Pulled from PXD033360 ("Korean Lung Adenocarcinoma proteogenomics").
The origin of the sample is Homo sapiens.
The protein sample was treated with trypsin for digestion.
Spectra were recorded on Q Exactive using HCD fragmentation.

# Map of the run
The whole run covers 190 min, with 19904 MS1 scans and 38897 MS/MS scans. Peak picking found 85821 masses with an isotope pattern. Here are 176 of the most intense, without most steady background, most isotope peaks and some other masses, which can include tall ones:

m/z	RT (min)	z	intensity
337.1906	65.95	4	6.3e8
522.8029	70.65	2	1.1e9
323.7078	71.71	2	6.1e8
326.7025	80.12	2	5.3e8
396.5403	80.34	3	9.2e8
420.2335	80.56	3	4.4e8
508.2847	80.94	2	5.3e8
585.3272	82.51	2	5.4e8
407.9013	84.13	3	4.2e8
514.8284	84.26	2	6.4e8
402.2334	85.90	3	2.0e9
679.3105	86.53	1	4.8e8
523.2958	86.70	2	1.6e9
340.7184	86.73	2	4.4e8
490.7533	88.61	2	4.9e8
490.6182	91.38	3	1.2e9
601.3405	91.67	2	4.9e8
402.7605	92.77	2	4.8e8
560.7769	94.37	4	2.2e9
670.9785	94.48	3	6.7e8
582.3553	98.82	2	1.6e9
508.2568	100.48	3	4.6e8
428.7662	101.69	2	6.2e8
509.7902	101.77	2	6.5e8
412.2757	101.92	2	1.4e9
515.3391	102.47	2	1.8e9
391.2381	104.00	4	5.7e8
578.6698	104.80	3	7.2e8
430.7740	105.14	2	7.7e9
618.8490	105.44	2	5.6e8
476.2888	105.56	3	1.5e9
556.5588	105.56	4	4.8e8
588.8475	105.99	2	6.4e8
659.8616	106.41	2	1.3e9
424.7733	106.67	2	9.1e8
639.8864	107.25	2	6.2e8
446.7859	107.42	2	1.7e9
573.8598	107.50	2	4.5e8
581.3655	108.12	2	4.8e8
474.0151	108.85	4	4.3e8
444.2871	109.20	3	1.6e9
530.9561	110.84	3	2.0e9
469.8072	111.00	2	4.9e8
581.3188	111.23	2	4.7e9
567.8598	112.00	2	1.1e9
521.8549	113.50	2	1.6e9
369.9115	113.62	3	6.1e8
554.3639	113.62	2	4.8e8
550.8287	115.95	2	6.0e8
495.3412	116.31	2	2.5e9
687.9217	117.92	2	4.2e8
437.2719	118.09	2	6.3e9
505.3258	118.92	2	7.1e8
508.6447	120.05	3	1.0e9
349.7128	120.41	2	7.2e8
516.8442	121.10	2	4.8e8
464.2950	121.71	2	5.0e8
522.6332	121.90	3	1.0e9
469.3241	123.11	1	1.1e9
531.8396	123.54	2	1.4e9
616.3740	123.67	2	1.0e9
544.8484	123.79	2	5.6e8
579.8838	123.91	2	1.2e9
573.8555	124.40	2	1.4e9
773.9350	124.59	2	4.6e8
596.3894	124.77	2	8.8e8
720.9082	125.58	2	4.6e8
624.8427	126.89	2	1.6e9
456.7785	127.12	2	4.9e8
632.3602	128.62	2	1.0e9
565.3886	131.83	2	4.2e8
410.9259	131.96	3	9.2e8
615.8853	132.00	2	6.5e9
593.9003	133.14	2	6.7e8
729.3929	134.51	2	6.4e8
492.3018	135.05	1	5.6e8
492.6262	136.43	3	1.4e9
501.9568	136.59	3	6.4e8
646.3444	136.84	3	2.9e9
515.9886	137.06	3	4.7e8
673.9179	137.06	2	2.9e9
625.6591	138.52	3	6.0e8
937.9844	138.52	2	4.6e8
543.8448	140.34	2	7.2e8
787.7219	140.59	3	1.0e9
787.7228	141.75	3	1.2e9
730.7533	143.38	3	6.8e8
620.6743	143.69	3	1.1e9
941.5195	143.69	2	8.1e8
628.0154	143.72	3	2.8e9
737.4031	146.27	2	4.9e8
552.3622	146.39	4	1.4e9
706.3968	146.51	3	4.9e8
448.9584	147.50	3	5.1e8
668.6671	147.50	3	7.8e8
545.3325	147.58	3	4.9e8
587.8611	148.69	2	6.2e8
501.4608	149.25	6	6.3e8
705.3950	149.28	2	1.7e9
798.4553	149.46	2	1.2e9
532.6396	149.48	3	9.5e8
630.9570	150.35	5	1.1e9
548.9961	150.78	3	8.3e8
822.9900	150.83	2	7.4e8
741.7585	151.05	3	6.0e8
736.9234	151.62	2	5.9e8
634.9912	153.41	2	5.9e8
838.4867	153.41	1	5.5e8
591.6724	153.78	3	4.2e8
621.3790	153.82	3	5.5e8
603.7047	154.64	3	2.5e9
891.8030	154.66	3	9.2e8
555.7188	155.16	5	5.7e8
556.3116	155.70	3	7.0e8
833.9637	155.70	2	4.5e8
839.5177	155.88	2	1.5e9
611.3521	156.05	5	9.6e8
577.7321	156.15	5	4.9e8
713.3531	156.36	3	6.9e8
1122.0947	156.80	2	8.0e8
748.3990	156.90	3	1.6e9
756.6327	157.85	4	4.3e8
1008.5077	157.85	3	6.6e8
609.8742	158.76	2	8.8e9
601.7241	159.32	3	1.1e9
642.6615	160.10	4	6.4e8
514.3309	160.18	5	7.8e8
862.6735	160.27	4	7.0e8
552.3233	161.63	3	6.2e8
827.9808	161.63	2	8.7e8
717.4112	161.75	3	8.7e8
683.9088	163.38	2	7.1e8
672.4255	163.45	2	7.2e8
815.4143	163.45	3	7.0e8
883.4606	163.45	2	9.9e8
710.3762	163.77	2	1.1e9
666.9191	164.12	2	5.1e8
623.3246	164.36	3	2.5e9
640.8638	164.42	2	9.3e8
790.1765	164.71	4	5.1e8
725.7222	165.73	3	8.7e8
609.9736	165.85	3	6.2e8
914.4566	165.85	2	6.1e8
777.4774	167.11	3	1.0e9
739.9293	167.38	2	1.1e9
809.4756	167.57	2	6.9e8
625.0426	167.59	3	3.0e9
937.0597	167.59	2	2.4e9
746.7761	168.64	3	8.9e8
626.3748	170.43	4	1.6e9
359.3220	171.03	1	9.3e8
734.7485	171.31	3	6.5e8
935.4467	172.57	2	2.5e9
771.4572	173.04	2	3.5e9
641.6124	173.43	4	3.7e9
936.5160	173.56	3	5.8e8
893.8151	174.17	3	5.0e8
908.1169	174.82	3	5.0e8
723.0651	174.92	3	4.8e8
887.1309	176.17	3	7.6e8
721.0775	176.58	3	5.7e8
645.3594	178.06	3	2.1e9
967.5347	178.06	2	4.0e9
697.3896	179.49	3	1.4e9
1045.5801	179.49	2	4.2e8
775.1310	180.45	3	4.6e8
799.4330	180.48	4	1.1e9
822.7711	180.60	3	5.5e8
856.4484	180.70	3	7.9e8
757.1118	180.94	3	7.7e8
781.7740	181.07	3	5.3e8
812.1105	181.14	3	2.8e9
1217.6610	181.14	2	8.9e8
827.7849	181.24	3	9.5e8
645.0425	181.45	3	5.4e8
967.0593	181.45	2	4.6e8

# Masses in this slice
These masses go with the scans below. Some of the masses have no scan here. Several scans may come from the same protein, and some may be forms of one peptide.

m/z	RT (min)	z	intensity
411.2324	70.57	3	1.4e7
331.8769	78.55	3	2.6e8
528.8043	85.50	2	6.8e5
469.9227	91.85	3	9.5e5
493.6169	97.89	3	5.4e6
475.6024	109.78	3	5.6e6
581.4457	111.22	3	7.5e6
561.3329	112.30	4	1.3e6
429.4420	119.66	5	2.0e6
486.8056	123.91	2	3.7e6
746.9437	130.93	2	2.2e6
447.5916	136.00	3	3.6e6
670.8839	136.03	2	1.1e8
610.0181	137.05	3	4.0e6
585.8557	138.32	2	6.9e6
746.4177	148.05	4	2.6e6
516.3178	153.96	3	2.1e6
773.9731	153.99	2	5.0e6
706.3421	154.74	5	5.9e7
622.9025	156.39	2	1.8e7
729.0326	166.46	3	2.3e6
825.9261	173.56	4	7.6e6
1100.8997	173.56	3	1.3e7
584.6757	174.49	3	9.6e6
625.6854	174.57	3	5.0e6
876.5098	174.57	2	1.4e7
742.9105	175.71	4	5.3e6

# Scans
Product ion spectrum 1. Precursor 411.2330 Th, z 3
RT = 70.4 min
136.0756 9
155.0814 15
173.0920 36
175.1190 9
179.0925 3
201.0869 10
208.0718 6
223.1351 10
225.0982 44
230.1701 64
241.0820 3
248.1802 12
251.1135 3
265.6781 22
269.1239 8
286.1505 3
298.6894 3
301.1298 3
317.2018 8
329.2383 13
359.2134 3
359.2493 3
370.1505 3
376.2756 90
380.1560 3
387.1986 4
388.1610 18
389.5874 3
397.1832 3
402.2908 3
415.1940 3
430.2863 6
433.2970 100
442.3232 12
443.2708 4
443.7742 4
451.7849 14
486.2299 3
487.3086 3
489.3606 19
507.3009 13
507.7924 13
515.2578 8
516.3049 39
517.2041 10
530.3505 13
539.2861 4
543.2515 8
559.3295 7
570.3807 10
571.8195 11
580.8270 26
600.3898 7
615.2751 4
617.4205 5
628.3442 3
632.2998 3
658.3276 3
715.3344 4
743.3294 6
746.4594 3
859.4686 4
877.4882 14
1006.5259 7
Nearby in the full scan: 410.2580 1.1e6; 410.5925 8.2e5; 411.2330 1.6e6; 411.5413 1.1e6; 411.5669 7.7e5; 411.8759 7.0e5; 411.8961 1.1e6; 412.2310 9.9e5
Ions assigned: [(376.2756, "y1 +K(tmt)"), (489.3606, "y2 +I"), (617.4205, "y3 +Q"), (746.4594, "y4 +E"), (451.7849, "y5^2+ +R"), (516.3049, "y6^2+ +E"), (580.8270, "y7^2+ +E"), (201.0869, "b2 +AE"), (486.2299, "b4 +ER"), (615.2751, "b5 +E"), (743.3294, "b6 +Q"), (359.2493, "y1-NH3"), (600.3898, "y3-NH3"), (443.2708, "y5-NH3^2+"), (507.3009, "y6-H2O^2+"), (507.7924, "y6-NH3^2+"), (571.8195, "y7-H2O^2+"), (173.0920, "a2"), (715.3344, "a6"), (397.1832, "internal EER-H2O"), (415.1940, "internal EER"), (543.2515, "internal EREQ"), (230.1701, "cleaved tag"), (443.7742, "y5-NH3^2+ M+1")]
Hits:
- AEEREQIK(tmt) (99%)

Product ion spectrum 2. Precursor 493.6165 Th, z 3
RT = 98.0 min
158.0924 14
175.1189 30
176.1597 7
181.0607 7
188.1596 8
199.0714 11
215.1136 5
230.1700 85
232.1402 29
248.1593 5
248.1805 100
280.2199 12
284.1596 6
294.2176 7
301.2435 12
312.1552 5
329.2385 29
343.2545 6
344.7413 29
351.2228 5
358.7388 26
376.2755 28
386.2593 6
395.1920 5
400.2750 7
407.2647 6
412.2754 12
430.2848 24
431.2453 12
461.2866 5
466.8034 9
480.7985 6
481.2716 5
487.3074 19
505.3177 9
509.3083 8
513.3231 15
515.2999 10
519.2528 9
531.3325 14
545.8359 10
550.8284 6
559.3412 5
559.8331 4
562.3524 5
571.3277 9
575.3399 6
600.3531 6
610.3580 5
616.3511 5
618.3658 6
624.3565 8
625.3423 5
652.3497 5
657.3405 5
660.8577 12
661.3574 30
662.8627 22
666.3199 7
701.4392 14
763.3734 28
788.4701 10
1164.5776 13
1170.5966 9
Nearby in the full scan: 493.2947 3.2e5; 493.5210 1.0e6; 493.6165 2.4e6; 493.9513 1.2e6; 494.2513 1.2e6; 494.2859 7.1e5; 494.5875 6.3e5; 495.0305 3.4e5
Ions assigned: [(175.1189, "y1 +R"), (232.1402, "y2 +G"), (519.2528, "y5 +GTE"), (666.3199, "y6 +F"), (763.3734, "y7 +P"), (294.2176, "b1^2+ +(tmt)-K(tmt)"), (358.7388, "b2^2+ +E"), (407.2647, "b3^2+ +P"), (480.7985, "b4^2+ +F"), (509.3083, "b5^2+ +G"), (559.8331, "b6^2+ +T"), (624.3565, "b7^2+ +E"), (158.0924, "y1-NH3"), (215.1136, "y2-NH3"), (550.8284, "b6-H2O^2+"), (230.1700, "cleaved tag")]
Hits:
- (tmt)-K(tmt)EPFGTEGR (99%)

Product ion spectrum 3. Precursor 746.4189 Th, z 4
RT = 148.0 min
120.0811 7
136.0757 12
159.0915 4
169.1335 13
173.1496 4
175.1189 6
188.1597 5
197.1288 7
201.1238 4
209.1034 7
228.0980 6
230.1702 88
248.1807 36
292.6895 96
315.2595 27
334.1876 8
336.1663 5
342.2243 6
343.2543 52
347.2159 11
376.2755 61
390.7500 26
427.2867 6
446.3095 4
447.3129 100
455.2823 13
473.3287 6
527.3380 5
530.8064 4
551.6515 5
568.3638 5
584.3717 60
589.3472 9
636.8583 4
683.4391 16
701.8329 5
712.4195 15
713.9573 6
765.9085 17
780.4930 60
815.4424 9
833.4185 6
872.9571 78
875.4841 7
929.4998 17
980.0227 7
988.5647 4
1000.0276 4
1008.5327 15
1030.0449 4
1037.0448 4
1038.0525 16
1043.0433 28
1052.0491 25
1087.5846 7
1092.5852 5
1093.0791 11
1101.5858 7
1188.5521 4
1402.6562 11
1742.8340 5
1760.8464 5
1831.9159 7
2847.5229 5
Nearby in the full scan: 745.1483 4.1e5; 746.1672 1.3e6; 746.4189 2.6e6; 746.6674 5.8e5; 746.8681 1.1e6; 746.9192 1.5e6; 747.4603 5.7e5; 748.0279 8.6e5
Ions assigned: [(376.2755, "y1 +K(tmt)"), (447.3129, "y2 +A"), (292.6895, "y3^2+ +H"), (683.4391, "y4 +V"), (342.2243, "y4^2+"), (780.4930, "y5 +P"), (390.7500, "y5^2+"), (343.2543, "b1 +(tmt)-L"), (527.3380, "b3 +PS"), (712.4195, "b5 +GQ"), (875.4841, "b6 +Y"), (988.5647, "b7 +L"), (765.9085, "b11^2+"), (815.4424, "b12^2+ +V"), (872.9571, "b13^2+ +D"), (929.4998, "b14^2+ +L"), (980.0227, "b15^2+ +T"), (1008.5327, "b16^2+ +G"), (1052.0491, "b17^2+ +S"), (1101.5858, "b18^2+ +V"), (1000.0276, "b16-NH3^2+"), (1043.0433, "b17-H2O^2+"), (1092.5852, "b18-H2O^2+"), (1093.0791, "b18-NH3^2+"), (315.2595, "a1"), (169.1335, "internal VP-CO"), (197.1288, "internal VP"), (209.1034, "internal HA"), (334.1876, "internal PVH"), (136.0757, "immonium Y"), (230.1702, "cleaved tag")]
Hits:
- (tmt)-LPSGQYLQREEVDLTGSVPVHAK(tmt) picked at isotope +1 (99%)

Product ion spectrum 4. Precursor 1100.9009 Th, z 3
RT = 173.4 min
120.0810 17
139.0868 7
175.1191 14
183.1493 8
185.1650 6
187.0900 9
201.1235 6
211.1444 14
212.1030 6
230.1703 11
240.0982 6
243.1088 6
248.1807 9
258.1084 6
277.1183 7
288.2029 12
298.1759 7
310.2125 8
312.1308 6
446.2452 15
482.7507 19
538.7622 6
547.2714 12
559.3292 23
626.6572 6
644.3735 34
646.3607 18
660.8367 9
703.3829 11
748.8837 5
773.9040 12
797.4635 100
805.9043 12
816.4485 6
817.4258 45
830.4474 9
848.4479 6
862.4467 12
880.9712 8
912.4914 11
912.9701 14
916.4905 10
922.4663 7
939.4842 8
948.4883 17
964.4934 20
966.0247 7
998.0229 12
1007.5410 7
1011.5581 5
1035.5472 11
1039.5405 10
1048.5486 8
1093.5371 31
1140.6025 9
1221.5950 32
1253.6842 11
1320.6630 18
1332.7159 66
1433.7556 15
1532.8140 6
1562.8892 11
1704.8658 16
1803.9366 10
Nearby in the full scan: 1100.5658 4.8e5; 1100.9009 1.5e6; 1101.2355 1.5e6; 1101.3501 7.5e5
Ions assigned: [(175.1191, "y1 +R"), (288.2029, "y2 +L"), (644.3735, "y5 +VQE"), (922.4663, "y7 +YD"), (1035.5472, "y8 +L"), (1332.7159, "y11 +PTV"), (446.2452, "b2 +(tmt)-SE"), (559.3292, "b3 +L"), (646.3607, "b4 +S"), (703.3829, "b5 +G"), (817.4258, "b6 +N"), (964.4934, "b7 +F"), (1093.5371, "b8 +E"), (1221.5950, "b9 +Q"), (1320.6630, "b10 +V"), (1433.7556, "b11 +I"), (1532.8140, "b12 +V"), (773.9040, "y13-H2O^2+"), (1704.8658, "y15-CH4SO"), (1803.9366, "y16-CH4SO"), (201.1235, "internal LS"), (240.0982, "internal EQ-H2O"), (258.1084, "internal EQ"), (277.1183, "internal FE"), (298.1759, "internal PTV"), (120.0810, "immonium F"), (230.1703, "cleaved tag")]
Hits:
- (tmt)-SELSGNFEQVIVGM(ox)MTPTVLYDVQELR (50%)
- (tmt)-SELSGNFEQVIVGMM(ox)TPTVLYDVQELR (35%)
The fragments leave the site open.

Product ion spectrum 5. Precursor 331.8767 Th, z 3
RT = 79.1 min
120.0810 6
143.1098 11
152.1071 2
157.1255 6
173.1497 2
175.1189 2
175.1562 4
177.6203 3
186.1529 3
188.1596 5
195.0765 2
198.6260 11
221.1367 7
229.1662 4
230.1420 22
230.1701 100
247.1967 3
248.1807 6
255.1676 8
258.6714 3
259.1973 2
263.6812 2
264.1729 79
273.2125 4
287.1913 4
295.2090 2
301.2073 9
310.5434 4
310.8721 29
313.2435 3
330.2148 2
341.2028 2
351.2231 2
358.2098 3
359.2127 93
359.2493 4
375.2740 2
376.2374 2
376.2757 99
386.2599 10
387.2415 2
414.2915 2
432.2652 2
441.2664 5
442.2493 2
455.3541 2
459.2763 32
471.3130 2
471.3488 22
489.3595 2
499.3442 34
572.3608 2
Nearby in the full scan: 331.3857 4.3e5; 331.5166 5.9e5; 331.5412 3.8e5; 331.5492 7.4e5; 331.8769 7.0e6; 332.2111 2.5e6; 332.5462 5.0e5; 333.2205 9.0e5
Ions assigned: no assignments
Hits: none found

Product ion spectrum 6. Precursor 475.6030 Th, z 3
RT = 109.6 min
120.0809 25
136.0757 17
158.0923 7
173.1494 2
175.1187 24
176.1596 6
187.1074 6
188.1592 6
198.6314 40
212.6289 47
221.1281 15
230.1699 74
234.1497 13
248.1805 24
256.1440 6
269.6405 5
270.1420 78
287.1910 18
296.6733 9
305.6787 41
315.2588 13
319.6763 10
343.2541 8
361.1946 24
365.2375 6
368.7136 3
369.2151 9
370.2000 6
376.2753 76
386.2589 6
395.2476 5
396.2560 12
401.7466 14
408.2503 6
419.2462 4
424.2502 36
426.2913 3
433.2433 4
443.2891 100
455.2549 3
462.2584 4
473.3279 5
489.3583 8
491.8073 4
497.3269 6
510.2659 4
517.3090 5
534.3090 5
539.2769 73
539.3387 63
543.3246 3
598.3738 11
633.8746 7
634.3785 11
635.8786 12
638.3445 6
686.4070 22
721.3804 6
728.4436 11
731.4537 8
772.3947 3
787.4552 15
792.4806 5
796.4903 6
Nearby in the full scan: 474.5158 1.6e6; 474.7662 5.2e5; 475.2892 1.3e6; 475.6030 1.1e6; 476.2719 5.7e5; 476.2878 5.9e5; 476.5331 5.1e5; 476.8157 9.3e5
Ions assigned: [(376.2753, "y1 +K(tmt)"), (539.3387, "y2 +Y"), (686.4070, "y3 +F"), (787.4552, "y4 +T"), (287.1910, "b1 +(tmt)-G"), (424.2502, "b2 +H"), (212.6289, "b2^2+"), (539.2769, "b3 +D"), (270.1420, "b3^2+"), (638.3445, "b4 +V"), (319.6763, "b4^2+"), (370.2000, "b5^2+ +T"), (721.3804, "b5-H2O"), (361.1946, "b5-H2O^2+"), (396.2560, "a2"), (120.0809, "immonium F"), (136.0757, "immonium Y"), (230.1699, "cleaved tag")]
Hits:
- (tmt)-GHDVTFYK(tmt) (99%)

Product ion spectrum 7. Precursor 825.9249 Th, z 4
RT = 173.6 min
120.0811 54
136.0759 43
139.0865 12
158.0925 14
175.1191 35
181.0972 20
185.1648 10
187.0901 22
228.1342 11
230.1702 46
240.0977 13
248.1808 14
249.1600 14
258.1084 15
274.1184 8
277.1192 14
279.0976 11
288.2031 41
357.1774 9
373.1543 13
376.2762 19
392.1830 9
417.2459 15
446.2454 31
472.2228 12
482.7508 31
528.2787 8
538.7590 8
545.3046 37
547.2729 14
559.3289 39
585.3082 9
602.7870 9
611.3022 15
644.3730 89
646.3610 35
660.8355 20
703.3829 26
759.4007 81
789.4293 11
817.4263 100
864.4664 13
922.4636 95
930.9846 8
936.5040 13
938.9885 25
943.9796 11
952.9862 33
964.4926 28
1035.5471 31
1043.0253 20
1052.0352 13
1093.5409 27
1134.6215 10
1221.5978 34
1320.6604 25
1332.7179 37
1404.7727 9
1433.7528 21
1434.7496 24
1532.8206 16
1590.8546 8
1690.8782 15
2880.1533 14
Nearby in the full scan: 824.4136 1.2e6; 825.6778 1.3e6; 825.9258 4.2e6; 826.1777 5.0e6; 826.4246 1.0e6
Ions assigned: [(175.1191, "y1 +R"), (288.2031, "y2 +L"), (417.2459, "y3 +E"), (545.3046, "y4 +Q"), (644.3730, "y5 +V"), (759.4007, "y6 +D"), (922.4636, "y7 +Y"), (1035.5471, "y8 +L"), (1134.6215, "y9 +V"), (1332.7179, "y11 +PT"), (446.2454, "b2 +(tmt)-SE"), (559.3289, "b3 +L"), (646.3610, "b4 +S"), (703.3829, "b5 +G"), (817.4263, "b6 +N"), (964.4926, "b7 +F"), (1093.5409, "b8 +E"), (1221.5978, "b9 +Q"), (1320.6604, "b10 +V"), (1433.7528, "b11 +I"), (1532.8206, "b12 +V"), (158.0925, "y1-NH3"), (528.2787, "y4-NH3"), (789.4293, "a6"), (936.5040, "a7"), (228.1342, "internal QV"), (240.0977, "internal EQ-H2O"), (258.1084, "internal EQ"), (277.1192, "internal FE"), (279.0976, "internal YD"), (357.1774, "internal EQV"), (392.1830, "internal LYD"), (120.0811, "immonium F"), (136.0759, "immonium Y"), (230.1702, "cleaved tag"), (1434.7496, "b11 M+1")]
Hits:
- (tmt)-SELSGNFEQVIVGMM(ox)TPTVLYDVQELR (50%)
- (tmt)-SELSGNFEQVIVGM(ox)MTPTVLYDVQELR (45%)
The fragments leave the site open.

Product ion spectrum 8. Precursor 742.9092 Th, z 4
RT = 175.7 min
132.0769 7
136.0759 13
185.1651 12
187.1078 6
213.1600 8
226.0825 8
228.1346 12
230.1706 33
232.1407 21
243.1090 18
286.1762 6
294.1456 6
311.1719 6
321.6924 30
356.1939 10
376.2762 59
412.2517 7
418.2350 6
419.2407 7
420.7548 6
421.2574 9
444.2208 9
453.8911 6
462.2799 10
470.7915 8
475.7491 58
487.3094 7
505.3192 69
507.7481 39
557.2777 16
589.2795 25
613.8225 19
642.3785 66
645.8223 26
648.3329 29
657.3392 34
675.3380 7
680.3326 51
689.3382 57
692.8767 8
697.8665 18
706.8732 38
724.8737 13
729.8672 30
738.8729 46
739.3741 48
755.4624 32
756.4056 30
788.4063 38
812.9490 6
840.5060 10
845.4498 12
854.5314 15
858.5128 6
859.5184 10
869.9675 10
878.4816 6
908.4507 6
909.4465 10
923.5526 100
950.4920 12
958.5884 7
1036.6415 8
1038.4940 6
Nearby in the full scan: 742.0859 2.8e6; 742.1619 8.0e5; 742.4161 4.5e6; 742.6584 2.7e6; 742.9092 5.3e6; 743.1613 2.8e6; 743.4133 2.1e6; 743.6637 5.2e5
Ions assigned: no assignments
Hits: no peptide assigned

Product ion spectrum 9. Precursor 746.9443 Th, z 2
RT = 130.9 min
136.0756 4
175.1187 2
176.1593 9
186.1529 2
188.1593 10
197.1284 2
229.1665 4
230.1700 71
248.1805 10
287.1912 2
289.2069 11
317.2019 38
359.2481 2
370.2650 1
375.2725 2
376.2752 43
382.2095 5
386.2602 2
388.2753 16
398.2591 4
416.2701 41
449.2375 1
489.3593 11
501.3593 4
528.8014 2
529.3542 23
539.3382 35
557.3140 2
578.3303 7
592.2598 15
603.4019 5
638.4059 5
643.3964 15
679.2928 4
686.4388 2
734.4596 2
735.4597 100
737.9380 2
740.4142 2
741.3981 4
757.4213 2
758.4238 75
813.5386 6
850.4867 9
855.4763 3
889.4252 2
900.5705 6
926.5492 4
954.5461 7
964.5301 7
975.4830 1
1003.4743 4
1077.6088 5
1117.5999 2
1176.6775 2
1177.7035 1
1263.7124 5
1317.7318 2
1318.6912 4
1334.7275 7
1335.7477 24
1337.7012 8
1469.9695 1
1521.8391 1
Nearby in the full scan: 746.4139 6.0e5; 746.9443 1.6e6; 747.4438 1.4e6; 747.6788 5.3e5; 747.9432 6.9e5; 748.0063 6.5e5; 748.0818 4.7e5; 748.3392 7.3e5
Ions assigned: [(376.2752, "y1 +K(tmt)"), (539.3382, "y2 +Y"), (638.4059, "y3 +V"), (735.4597, "y4 +P"), (850.4867, "y5 +D"), (964.5301, "y6 +N"), (1077.6088, "y7 +I"), (1176.6775, "y8 +V"), (317.2019, "b1 +(tmt)-S"), (416.2701, "b2 +V"), (529.3542, "b3 +I"), (643.3964, "b4 +N"), (758.4238, "b5 +D"), (855.4763, "b6 +P"), (954.5461, "b7 +V"), (1117.5999, "b8 +Y"), (359.2481, "y1-NH3"), (398.2591, "b2-H2O"), (740.4142, "b5-H2O"), (741.3981, "b5-NH3"), (289.2069, "a1"), (388.2753, "a2"), (501.3593, "a3"), (926.5492, "a7"), (737.9380, "precursor-H2O^2+"), (197.1284, "internal PV"), (136.0756, "immonium Y"), (230.1700, "cleaved tag")]
Hits:
- (tmt)-SVINDPVYK(tmt) (99%)

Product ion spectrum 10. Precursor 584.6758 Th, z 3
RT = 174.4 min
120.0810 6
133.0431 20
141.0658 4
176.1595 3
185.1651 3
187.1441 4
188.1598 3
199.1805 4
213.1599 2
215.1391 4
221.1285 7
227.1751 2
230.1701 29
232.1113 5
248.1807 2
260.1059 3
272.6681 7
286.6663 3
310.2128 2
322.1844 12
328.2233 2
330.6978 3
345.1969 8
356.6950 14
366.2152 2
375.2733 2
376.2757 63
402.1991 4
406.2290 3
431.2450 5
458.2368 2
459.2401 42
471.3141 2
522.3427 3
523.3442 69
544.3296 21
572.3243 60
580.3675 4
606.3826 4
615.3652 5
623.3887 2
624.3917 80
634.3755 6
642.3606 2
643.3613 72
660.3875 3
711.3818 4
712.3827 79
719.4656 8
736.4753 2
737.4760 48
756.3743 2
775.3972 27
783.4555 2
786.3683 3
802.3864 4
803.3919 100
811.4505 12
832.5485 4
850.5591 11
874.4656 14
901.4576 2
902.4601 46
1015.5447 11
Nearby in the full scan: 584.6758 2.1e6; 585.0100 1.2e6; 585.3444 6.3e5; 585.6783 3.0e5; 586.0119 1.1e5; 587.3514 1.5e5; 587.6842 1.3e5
Ions assigned: [(376.2757, "y1 +K(tmt)"), (523.3442, "y2 +F"), (624.3917, "y3 +T"), (737.4760, "y4 +L"), (850.5591, "y5 +I"), (345.1969, "b1 +(tmt)-D"), (459.2401, "b2 +N"), (572.3243, "b3 +I"), (643.3613, "b4 +A"), (803.3919, "b5 +C(cam)"), (902.4601, "b6 +V"), (1015.5447, "b7 +I"), (606.3826, "y3-H2O"), (719.4656, "y4-H2O"), (832.5485, "y5-H2O"), (786.3683, "b5-NH3"), (431.2450, "a2"), (544.3296, "a3"), (615.3652, "a4"), (775.3972, "a5"), (874.4656, "a6"), (185.1651, "internal VI-CO"), (187.1441, "internal LT-CO"), (199.1805, "internal IL-CO"), (213.1599, "internal VI"), (215.1391, "internal LT"), (227.1751, "internal IL"), (232.1113, "internal C(cam)V-CO"), (260.1059, "internal C(cam)V"), (310.2128, "internal ILT-H2O"), (328.2233, "internal ILT"), (120.0810, "immonium F"), (133.0431, "immonium C(cam)"), (230.1701, "cleaved tag")]
Hits:
- (tmt)-DNIAC(cam)VILTFK(tmt) (99%)

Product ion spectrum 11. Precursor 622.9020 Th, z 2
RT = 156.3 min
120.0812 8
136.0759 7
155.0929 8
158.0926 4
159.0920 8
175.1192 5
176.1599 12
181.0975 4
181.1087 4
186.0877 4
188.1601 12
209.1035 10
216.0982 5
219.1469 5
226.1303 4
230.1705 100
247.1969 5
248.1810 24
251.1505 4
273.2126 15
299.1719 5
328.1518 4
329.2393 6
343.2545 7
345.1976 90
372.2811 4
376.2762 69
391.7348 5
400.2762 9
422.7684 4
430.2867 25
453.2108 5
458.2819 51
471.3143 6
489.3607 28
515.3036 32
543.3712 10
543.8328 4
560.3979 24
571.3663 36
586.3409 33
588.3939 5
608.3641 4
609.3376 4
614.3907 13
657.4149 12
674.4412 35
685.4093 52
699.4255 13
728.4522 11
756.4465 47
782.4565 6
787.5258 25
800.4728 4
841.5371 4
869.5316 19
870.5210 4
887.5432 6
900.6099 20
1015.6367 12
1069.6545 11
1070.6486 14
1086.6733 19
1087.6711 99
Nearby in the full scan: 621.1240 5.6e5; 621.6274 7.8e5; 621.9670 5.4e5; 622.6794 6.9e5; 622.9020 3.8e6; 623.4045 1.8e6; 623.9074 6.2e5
Ions assigned: [(376.2762, "y1 +K(tmt)"), (489.3607, "y2 +L"), (560.3979, "y3 +A"), (674.4412, "y4 +N"), (787.5258, "y5 +L"), (900.6099, "y6 +L"), (345.1976, "b1 +(tmt)-D"), (458.2819, "b2 +L"), (571.3663, "b3 +L"), (685.4093, "b4 +N"), (756.4465, "b5 +A"), (869.5316, "b6 +L"), (657.4149, "y4-NH3"), (430.2867, "a2"), (543.3712, "a3"), (728.4522, "a5"), (841.5371, "a6"), (614.3907, "precursor-NH3^2+"), (158.0926, "internal NA-CO"), (186.0877, "internal NA"), (299.1719, "internal LNA"), (230.1705, "cleaved tag")]
Hits:
- (tmt)-DLLNALK(tmt) (80%)
- (tmt)-DILNAIK(tmt) (15%)
Leucine and isoleucine cannot be told apart here.

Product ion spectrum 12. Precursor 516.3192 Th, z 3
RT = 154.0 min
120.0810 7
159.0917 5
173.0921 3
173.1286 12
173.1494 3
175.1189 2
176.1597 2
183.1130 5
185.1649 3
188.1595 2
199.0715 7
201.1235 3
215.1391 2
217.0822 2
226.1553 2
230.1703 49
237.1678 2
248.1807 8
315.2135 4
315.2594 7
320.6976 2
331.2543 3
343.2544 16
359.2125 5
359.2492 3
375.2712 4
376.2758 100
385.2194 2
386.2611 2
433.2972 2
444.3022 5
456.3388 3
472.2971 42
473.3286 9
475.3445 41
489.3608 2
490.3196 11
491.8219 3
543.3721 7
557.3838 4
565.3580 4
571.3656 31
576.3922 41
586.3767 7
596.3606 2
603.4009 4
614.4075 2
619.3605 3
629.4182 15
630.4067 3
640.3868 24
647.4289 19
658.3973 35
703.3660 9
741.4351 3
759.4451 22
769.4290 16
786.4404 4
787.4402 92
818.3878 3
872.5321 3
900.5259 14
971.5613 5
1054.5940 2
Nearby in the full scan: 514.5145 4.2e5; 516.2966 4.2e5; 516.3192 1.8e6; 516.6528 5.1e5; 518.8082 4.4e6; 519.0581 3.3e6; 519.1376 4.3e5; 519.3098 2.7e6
Ions assigned: [(376.2758, "y1 +K(tmt)"), (475.3445, "y2 +V"), (576.3922, "y3 +T"), (647.4289, "y4 +A"), (343.2544, "b1 +(tmt)-L"), (472.2971, "b2 +E"), (571.3656, "b3 +V"), (658.3973, "b4 +S"), (787.4402, "b5 +E"), (900.5259, "b6 +L"), (971.5613, "b7 +A"), (359.2492, "y1-NH3"), (629.4182, "y4-H2O"), (630.4067, "y4-NH3"), (315.2135, "y4-H2O^2+"), (872.5321, "y6-NH3"), (640.3868, "b4-H2O"), (769.4290, "b5-H2O"), (1054.5940, "b8-H2O"), (315.2594, "a1"), (444.3022, "a2"), (543.3721, "a3"), (759.4451, "a5"), (173.0921, "internal AT"), (173.1286, "internal TV-CO"), (183.1130, "internal TV-H2O"), (199.0715, "internal SE-H2O"), (201.1235, "internal TV"), (217.0822, "internal SE"), (230.1703, "cleaved tag")]
Hits:
- (tmt)-LEVSELATVK(tmt) (99%)

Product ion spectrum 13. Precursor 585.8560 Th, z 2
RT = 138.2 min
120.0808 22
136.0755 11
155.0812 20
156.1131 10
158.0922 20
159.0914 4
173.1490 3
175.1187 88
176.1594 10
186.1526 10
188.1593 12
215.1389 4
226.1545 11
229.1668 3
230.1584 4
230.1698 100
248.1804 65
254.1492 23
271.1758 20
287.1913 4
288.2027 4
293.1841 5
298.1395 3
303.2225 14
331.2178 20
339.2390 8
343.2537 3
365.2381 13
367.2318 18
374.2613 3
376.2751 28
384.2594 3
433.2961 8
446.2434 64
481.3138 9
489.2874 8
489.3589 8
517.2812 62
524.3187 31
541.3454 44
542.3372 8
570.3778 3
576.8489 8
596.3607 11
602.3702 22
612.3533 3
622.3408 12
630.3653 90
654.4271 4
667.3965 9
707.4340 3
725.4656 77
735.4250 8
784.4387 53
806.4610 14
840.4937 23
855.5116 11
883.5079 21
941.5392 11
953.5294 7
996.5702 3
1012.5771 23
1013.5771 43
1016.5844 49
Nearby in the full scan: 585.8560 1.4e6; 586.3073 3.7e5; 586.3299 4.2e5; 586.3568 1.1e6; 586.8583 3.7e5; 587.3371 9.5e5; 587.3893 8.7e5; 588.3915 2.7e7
Ions assigned: [(175.1187, "y1 +R"), (288.2027, "y2 +L"), (541.3454, "y5 +PGV"), (271.1758, "y5^2+"), (654.4271, "y6 +L"), (725.4656, "y7 +A"), (840.4937, "y8 +D"), (331.2178, "b1 +(tmt)-T"), (446.2434, "b2 +D"), (517.2812, "b3 +A"), (630.3653, "b4 +L"), (784.4387, "b6 +PG"), (883.5079, "b7 +V"), (158.0922, "y1-NH3"), (524.3187, "y5-NH3"), (612.3533, "b4-H2O"), (303.2225, "a1"), (489.2874, "a3"), (602.3702, "a4"), (855.5116, "a7"), (576.8489, "precursor-H2O^2+"), (155.0812, "internal PG"), (254.1492, "internal PGV"), (367.2318, "internal LPGV"), (230.1698, "cleaved tag")]
Hits:
- (tmt)-TDALPGVLR (99%)

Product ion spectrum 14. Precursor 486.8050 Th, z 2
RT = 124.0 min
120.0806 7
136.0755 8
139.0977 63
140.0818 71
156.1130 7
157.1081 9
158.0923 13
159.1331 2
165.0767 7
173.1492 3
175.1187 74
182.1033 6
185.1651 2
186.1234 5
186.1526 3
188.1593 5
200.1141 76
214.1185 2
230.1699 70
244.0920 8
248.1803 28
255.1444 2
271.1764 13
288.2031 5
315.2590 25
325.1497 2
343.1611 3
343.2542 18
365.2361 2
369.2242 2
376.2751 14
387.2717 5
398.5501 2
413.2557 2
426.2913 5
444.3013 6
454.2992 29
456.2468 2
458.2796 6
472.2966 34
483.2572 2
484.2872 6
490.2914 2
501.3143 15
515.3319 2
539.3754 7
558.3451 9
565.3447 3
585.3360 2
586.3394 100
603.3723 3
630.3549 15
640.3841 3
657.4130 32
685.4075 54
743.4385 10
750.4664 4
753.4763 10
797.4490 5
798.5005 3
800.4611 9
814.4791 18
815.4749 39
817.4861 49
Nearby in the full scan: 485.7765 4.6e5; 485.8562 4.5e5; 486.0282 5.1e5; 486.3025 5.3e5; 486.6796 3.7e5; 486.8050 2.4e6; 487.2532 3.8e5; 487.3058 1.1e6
Ions assigned: no assignments
Hits: not identified

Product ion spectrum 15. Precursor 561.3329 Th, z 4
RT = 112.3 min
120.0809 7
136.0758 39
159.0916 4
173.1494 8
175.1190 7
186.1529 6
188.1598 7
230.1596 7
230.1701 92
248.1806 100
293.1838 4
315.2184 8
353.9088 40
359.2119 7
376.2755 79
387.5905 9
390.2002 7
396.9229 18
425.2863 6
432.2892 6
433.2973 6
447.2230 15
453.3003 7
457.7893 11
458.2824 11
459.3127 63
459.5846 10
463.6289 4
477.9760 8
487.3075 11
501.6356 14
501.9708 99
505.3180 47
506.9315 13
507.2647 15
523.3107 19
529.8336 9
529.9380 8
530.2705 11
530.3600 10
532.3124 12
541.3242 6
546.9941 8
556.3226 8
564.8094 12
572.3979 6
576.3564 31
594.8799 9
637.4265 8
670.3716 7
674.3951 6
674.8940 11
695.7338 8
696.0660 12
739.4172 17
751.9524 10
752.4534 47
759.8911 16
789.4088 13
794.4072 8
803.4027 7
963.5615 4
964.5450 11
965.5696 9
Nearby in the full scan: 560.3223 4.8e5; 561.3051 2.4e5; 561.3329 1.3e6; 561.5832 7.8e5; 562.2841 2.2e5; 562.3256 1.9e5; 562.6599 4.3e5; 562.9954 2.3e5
Ions assigned: [(376.2755, "y1 +K(tmt)"), (505.3180, "y2 +E"), (576.3564, "y3 +A"), (739.4172, "y4 +Y"), (530.3600, "b3^2+ +(tmt)-K(tmt)K(tmt)D"), (353.9088, "b3^3+"), (594.8799, "b4^2+ +E"), (396.9229, "b4^3+"), (463.6289, "b6^3+ +LS"), (752.4534, "b7^2+ +D"), (501.9708, "b7^3+"), (556.3226, "b8^3+ +Y"), (487.3075, "y2-H2O"), (136.0758, "immonium Y"), (230.1701, "cleaved tag")]
Hits:
- (tmt)-K(tmt)K(tmt)DELSDYAEK(tmt) (90%)

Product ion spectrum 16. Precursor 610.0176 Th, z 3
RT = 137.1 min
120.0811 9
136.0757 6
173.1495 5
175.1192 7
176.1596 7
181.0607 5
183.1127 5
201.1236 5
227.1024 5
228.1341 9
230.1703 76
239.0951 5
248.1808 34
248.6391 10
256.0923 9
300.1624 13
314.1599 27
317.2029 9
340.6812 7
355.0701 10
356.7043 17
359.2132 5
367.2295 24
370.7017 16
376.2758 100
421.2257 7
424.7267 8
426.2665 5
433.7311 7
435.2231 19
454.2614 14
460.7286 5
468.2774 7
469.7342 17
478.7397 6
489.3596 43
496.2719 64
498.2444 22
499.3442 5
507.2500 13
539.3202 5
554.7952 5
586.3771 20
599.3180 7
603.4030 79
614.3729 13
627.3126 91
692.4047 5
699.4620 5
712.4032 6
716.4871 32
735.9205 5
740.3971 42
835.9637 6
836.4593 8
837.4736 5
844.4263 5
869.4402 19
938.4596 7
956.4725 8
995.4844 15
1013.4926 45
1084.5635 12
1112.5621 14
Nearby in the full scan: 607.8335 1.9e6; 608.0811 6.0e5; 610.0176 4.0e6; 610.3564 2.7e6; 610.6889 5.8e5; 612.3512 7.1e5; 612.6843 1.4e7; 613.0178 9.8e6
Ions assigned: [(376.2758, "y1 +K(tmt)"), (489.3596, "y2 +L"), (603.4030, "y3 +N"), (716.4871, "y4 +I"), (367.2295, "b1 +(tmt)-H"), (496.2719, "b2 +E"), (248.6391, "b2^2+"), (627.3126, "b3 +M"), (314.1599, "b3^2+"), (740.3971, "b4 +I"), (370.7017, "b4^2+"), (869.4402, "b5 +E"), (435.2231, "b5^2+"), (956.4725, "b6 +S"), (478.7397, "b6^2+"), (1013.4926, "b7 +G"), (507.2500, "b7^2+"), (1112.5621, "b8 +V"), (586.3771, "y3-NH3"), (699.4620, "y4-NH3"), (938.4596, "b6-H2O"), (469.7342, "b6-H2O^2+"), (995.4844, "b7-H2O"), (498.2444, "b7-H2O^2+"), (468.2774, "a2"), (599.3180, "a3"), (712.4032, "a4"), (1084.5635, "a8"), (228.1341, "internal IN"), (230.1703, "cleaved tag")]
Hits:
- (tmt)-HEMIESGVINLK(tmt) (99%)

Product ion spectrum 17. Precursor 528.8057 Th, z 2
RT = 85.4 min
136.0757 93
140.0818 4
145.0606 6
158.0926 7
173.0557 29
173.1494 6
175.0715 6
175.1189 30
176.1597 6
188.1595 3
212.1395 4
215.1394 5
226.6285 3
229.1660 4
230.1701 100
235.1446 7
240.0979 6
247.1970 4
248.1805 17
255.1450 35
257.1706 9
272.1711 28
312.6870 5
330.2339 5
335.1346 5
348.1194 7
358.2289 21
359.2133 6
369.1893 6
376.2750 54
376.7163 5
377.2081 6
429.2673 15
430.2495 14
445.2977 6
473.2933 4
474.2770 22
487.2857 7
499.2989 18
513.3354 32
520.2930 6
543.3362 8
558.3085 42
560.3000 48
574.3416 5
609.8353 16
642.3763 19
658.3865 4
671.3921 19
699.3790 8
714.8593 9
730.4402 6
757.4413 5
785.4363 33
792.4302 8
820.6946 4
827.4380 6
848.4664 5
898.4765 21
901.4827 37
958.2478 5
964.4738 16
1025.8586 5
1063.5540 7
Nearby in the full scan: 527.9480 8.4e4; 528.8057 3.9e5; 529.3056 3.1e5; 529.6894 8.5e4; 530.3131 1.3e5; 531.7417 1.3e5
Ions assigned: [(175.1189, "y1 +R"), (272.1711, "y2 +P"), (499.2989, "y4 +LN"), (699.3790, "y6 +AE"), (358.2289, "b1 +(tmt)-Q"), (429.2673, "b2 +A"), (558.3085, "b3 +E"), (671.3921, "b4 +L"), (785.4363, "b5 +N"), (158.0926, "y1-NH3"), (255.1450, "y2-NH3"), (369.1893, "y3-NH3"), (330.2339, "a1"), (757.4413, "a5"), (520.2930, "precursor-NH3^2+"), (230.1701, "cleaved tag")]
Hits:
- (tmt)-QAELNPR (99%)

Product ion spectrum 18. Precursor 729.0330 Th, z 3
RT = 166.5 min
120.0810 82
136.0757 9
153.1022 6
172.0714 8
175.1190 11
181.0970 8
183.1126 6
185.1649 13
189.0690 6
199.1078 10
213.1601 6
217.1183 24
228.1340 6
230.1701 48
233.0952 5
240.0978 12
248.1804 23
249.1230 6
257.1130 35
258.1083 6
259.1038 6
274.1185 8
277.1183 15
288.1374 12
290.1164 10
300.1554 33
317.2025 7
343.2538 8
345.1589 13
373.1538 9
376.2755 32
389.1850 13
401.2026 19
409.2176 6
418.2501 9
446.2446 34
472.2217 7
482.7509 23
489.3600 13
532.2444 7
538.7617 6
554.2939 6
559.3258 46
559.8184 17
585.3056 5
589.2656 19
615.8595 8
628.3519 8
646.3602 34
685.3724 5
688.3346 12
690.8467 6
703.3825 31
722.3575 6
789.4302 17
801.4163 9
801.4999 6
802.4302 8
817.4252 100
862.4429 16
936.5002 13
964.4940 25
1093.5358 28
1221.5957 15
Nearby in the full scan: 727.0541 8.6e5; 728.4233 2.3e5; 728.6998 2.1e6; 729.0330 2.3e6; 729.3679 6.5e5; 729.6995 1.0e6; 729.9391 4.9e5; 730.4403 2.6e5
Ions assigned: [(217.1183, "y2 +PT"), (317.2025, "b1 +(tmt)-S"), (446.2446, "b2 +E"), (559.3258, "b3 +L"), (646.3602, "b4 +S"), (703.3825, "b5 +G"), (817.4252, "b6 +N"), (964.4940, "b7 +F"), (1093.5358, "b8 +E"), (1221.5957, "b9 +Q"), (199.1078, "y2-H2O"), (300.1554, "y3-H2O"), (401.2026, "y4-CH4SO"), (532.2444, "y5-CH4SO"), (589.2656, "y6-CH4SO"), (688.3346, "y7-CH4SO"), (801.4163, "y8-CH4SO"), (628.3519, "b4-H2O"), (685.3724, "b5-H2O"), (418.2501, "a2"), (789.4302, "a6"), (936.5002, "a7"), (172.0714, "internal GN"), (185.1649, "internal VI-CO"), (189.0690, "internal GM"), (213.1601, "internal VI"), (228.1340, "internal QV"), (240.0978, "internal EQ-H2O"), (249.1230, "internal FE-CO"), (258.1083, "internal EQ"), (259.1038, "internal SGN"), (277.1183, "internal FE"), (288.1374, "internal VGM"), (120.0810, "immonium F"), (230.1701, "cleaved tag")]
Hits:
- (tmt)-SELSGNFEQVIVGMM(ox)TPT (50%)
- (tmt)-SELSGNFEQVIVGM(ox)MTPT (35%)
The fragments leave the site open.

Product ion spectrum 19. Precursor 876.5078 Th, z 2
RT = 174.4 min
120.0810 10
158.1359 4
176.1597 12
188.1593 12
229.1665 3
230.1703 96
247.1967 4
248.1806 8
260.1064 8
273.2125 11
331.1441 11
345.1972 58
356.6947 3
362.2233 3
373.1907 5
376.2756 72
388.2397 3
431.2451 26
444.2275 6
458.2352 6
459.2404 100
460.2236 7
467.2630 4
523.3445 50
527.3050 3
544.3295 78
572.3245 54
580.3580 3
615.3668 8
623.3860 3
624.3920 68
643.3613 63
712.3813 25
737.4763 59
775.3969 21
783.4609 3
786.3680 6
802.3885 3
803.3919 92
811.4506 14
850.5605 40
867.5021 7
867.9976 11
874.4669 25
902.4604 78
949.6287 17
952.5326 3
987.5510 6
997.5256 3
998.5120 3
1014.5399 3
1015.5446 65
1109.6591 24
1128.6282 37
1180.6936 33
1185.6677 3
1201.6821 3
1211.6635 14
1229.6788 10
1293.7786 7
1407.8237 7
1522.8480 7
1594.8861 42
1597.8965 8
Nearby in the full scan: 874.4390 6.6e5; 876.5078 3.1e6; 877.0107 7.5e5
The same neutral mass as scan 10, at another charge and at about the same time. The peaks in common include scan 10's b5, b6, b7, y1, y2, y3, y4 and y5.
Ions assigned: [(376.2756, "y1 +K(tmt)"), (523.3445, "y2 +F"), (624.3920, "y3 +T"), (737.4763, "y4 +L"), (850.5605, "y5 +I"), (949.6287, "y6 +V"), (1109.6591, "y7 +C(cam)"), (1180.6936, "y8 +A"), (1293.7786, "y9 +I"), (1407.8237, "y10 +N"), (345.1972, "b1 +(tmt)-D"), (459.2404, "b2 +N"), (572.3245, "b3 +I"), (643.3613, "b4 +A"), (803.3919, "b5 +C(cam)"), (902.4604, "b6 +V"), (1015.5446, "b7 +I"), (1128.6282, "b8 +L"), (1229.6788, "b9 +T"), (786.3680, "b5-NH3"), (997.5256, "b7-H2O"), (998.5120, "b7-NH3"), (1211.6635, "b9-H2O"), (431.2451, "a2"), (544.3295, "a3"), (615.3668, "a4"), (775.3969, "a5"), (874.4669, "a6"), (987.5510, "a7"), (1201.6821, "a9"), (867.5021, "precursor-H2O^2+"), (867.9976, "precursor-NH3^2+"), (260.1064, "internal C(cam)V"), (331.1441, "internal AC(cam)V"), (373.1907, "internal C(cam)VI"), (444.2275, "internal IAC(cam)V"), (120.0810, "immonium F"), (230.1703, "cleaved tag")]
Hits:
- (tmt)-DNIAC(cam)VILTFK(tmt) (99%)

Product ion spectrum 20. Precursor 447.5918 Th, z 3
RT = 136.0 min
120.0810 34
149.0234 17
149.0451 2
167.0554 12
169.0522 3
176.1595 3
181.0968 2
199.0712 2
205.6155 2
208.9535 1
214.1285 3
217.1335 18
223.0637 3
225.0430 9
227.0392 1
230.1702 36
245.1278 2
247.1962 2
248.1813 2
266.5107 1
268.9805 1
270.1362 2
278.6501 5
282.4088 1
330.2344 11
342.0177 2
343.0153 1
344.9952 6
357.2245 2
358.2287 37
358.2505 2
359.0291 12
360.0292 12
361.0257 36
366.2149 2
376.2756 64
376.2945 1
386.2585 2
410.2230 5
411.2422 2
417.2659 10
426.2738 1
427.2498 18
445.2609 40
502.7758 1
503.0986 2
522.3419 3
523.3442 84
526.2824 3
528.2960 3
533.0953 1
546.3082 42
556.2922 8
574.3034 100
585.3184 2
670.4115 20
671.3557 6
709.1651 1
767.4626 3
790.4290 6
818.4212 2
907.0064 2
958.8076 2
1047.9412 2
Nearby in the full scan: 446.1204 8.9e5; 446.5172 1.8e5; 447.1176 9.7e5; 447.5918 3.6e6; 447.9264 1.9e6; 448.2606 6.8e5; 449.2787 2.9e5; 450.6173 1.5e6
Ions assigned: [(376.2756, "y1 +K(tmt)"), (523.3442, "y2 +F"), (670.4115, "y3 +F"), (767.4626, "y4 +P"), (358.2287, "b1 +(tmt)-Q"), (445.2609, "b2 +S"), (574.3034, "b3 +E"), (671.3557, "b4 +P"), (818.4212, "b5 +F"), (427.2498, "b2-H2O"), (556.2922, "b3-H2O"), (330.2344, "a1"), (417.2659, "a2"), (546.3082, "a3"), (790.4290, "a5"), (217.1335, "internal PF-CO"), (245.1278, "internal PF"), (120.0810, "immonium F"), (230.1702, "cleaved tag")]
Hits:
- (tmt)-QSEPFFK(tmt) (99%)

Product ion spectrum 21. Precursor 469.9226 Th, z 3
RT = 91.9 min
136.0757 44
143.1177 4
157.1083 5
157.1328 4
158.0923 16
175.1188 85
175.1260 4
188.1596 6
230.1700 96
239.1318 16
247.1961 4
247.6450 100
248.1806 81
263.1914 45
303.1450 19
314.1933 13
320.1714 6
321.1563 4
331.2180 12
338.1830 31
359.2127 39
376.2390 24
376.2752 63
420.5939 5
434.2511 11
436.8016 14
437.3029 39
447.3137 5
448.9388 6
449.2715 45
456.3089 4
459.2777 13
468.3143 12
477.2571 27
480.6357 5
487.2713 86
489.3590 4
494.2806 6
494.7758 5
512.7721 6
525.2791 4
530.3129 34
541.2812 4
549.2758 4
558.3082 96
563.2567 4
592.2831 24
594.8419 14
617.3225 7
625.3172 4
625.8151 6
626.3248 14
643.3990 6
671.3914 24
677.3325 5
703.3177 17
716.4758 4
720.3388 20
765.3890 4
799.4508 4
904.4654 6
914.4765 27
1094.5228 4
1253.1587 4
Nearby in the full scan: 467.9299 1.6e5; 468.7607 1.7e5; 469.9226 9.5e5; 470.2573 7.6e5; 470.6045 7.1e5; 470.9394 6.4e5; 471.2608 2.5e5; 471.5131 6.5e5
Ions assigned: [(175.1188, "y1 +R"), (331.2180, "y2 +R"), (494.2806, "y3 +Y"), (247.6450, "y3^2+"), (525.2791, "y8^2+"), (359.2127, "b1 +(tmt)-E"), (487.2713, "b2 +Q"), (558.3082, "b3 +A"), (671.3914, "b4 +L"), (799.4508, "b5 +Q"), (914.4765, "b6 +D"), (617.3225, "b8^2+ +YR"), (157.1083, "y1-H2O"), (158.0923, "y1-NH3"), (314.1933, "y2-NH3"), (477.2571, "y3-NH3"), (239.1318, "y3-NH3^2+"), (592.2831, "y4-NH3"), (720.3388, "y5-NH3"), (904.4654, "y7-NH3"), (541.2812, "b3-NH3"), (459.2777, "a2"), (530.3129, "a3"), (643.3990, "a4"), (320.1714, "internal YR"), (563.2567, "internal QDYR"), (136.0757, "immonium Y"), (230.1700, "cleaved tag")]
Hits:
- (tmt)-EQALQDYRR (99%)

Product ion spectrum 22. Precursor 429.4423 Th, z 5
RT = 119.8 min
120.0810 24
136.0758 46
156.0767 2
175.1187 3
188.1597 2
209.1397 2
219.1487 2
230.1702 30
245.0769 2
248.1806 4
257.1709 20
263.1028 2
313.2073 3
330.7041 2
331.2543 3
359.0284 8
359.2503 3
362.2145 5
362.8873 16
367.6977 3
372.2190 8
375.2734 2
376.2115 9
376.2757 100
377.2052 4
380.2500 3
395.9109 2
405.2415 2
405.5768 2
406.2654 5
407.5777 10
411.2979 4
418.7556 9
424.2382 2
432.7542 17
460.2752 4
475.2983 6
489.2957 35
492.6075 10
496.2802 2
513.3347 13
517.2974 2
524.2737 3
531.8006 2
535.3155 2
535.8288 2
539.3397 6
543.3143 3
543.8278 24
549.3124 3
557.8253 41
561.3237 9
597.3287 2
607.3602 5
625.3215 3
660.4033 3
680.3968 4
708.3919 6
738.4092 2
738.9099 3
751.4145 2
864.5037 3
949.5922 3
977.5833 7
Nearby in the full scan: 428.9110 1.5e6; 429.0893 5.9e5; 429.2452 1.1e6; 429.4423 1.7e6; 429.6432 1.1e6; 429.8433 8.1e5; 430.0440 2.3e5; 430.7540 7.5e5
Ions assigned: [(376.2757, "y1 +K(tmt)"), (539.3397, "y2 +Y"), (751.4145, "b4"), (376.2115, "b4^2+"), (864.5037, "b5 +L"), (432.7542, "b5^2+"), (977.5833, "b6 +L"), (489.2957, "b6^2+"), (557.8253, "b7^2+ +H"), (372.2190, "b7^3+"), (607.3602, "b8^2+ +V"), (405.2415, "b8^3+"), (738.4092, "b10^2+ +FD"), (492.6075, "b10^3+"), (359.2503, "y1-NH3"), (597.3287, "b3-NH3"), (367.6977, "b4-NH3^2+"), (424.2382, "b5-NH3^2+"), (549.3124, "b7-NH3^2+"), (949.5922, "a6"), (245.0769, "internal DE"), (263.1028, "internal FD"), (120.0810, "immonium F"), (136.0758, "immonium Y"), (230.1702, "cleaved tag"), (405.5768, "b8^3+ M+1"), (738.9099, "b10^2+ M+1")]
Hits:
- (tmt)-NRNHLLHVFDEYK(tmt) (99%)

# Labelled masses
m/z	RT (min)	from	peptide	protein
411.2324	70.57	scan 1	AEEREQIK(tmt)	KRT6A (or a close relative), a contaminant
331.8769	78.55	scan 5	unknown	-
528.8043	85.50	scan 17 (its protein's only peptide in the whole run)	(tmt)-QAELNPR	CTF1 (rests on one peptide)
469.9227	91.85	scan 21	(tmt)-EQALQDYRR	BIN3
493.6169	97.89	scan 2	(tmt)-K(tmt)EPFGTEGR	G6PD
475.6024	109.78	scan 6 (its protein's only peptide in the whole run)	(tmt)-GHDVTFYK(tmt)	VSIR (rests on one peptide)
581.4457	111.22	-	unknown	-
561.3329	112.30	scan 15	(tmt)-K(tmt)K(tmt)DELSDYAEK(tmt)	ATRX
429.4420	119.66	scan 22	(tmt)-NRNHLLHVFDEYK(tmt)	ANXA4
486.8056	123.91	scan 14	unknown	-
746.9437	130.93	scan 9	(tmt)-SVINDPVYK(tmt)	UGT2B15
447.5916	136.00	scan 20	(tmt)-QSEPFFK(tmt)	G6PD
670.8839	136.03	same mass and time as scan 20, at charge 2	(tmt)-QSEPFFK(tmt)	G6PD
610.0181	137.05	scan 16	(tmt)-HEMIESGVINLK(tmt)	ATP5F1B
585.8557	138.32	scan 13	(tmt)-TDALPGVLR	LARS2
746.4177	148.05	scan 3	(tmt)-LPSGQYLQREEVDLTGSVPVHAK(tmt) picked at isotope +1	LARS2
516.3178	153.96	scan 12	(tmt)-LEVSELATVK(tmt)	ATRX
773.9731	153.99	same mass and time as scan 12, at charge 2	(tmt)-LEVSELATVK(tmt)	ATRX
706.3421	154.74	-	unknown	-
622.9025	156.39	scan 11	(tmt)-DLLNALK(tmt) (I or L uncertain)	UGT2B15 (or a close relative)
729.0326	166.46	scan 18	(tmt)-SELSGNFEQVIVGMM(ox)TPT (site uncertain)	ANXA4
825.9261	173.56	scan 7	(tmt)-SELSGNFEQVIVGMM(ox)TPTVLYDVQELR (site uncertain)	ANXA4
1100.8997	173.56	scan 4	(tmt)-SELSGNFEQVIVGM(ox)MTPTVLYDVQELR (site uncertain)	ANXA4
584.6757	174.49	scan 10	(tmt)-DNIAC(cam)VILTFK(tmt)	G6PD
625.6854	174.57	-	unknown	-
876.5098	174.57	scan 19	(tmt)-DNIAC(cam)VILTFK(tmt)	G6PD
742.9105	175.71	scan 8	unknown	-

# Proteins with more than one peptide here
- Scans 2, 10, 19 and 20: 3 peptides of Glucose-6-phosphate 1-dehydrogenase (G6PD, P11413). These scans cover residues 83-89 and 228-246 of its 515 residues.
- Scans 3 and 13: 2 peptides of Leucine--tRNA ligase, mitochondrial (LARS2, Q15031). These scans cover residues 606-628 and 682-690 of its 903 residues.
- Scans 4, 7, 18 and 22: 3 peptides of Annexin A4 (ANXA4, P09525). These scans cover residues 70-96 and 201-213 of its 319 residues.
- Scans 9 and 11: 2 peptides of UDP-glucuronosyltransferase 2B15 (UGT2B15, P54855). These scans cover residues 425-440 of its 530 residues. 1 of the peptides could also come from a close relative.
- Scans 12 and 15: 2 peptides of Transcriptional regulator ATRX (ATRX, P46100). These scans cover residues 1056-1066 and 1651-1660 of its 2492 residues.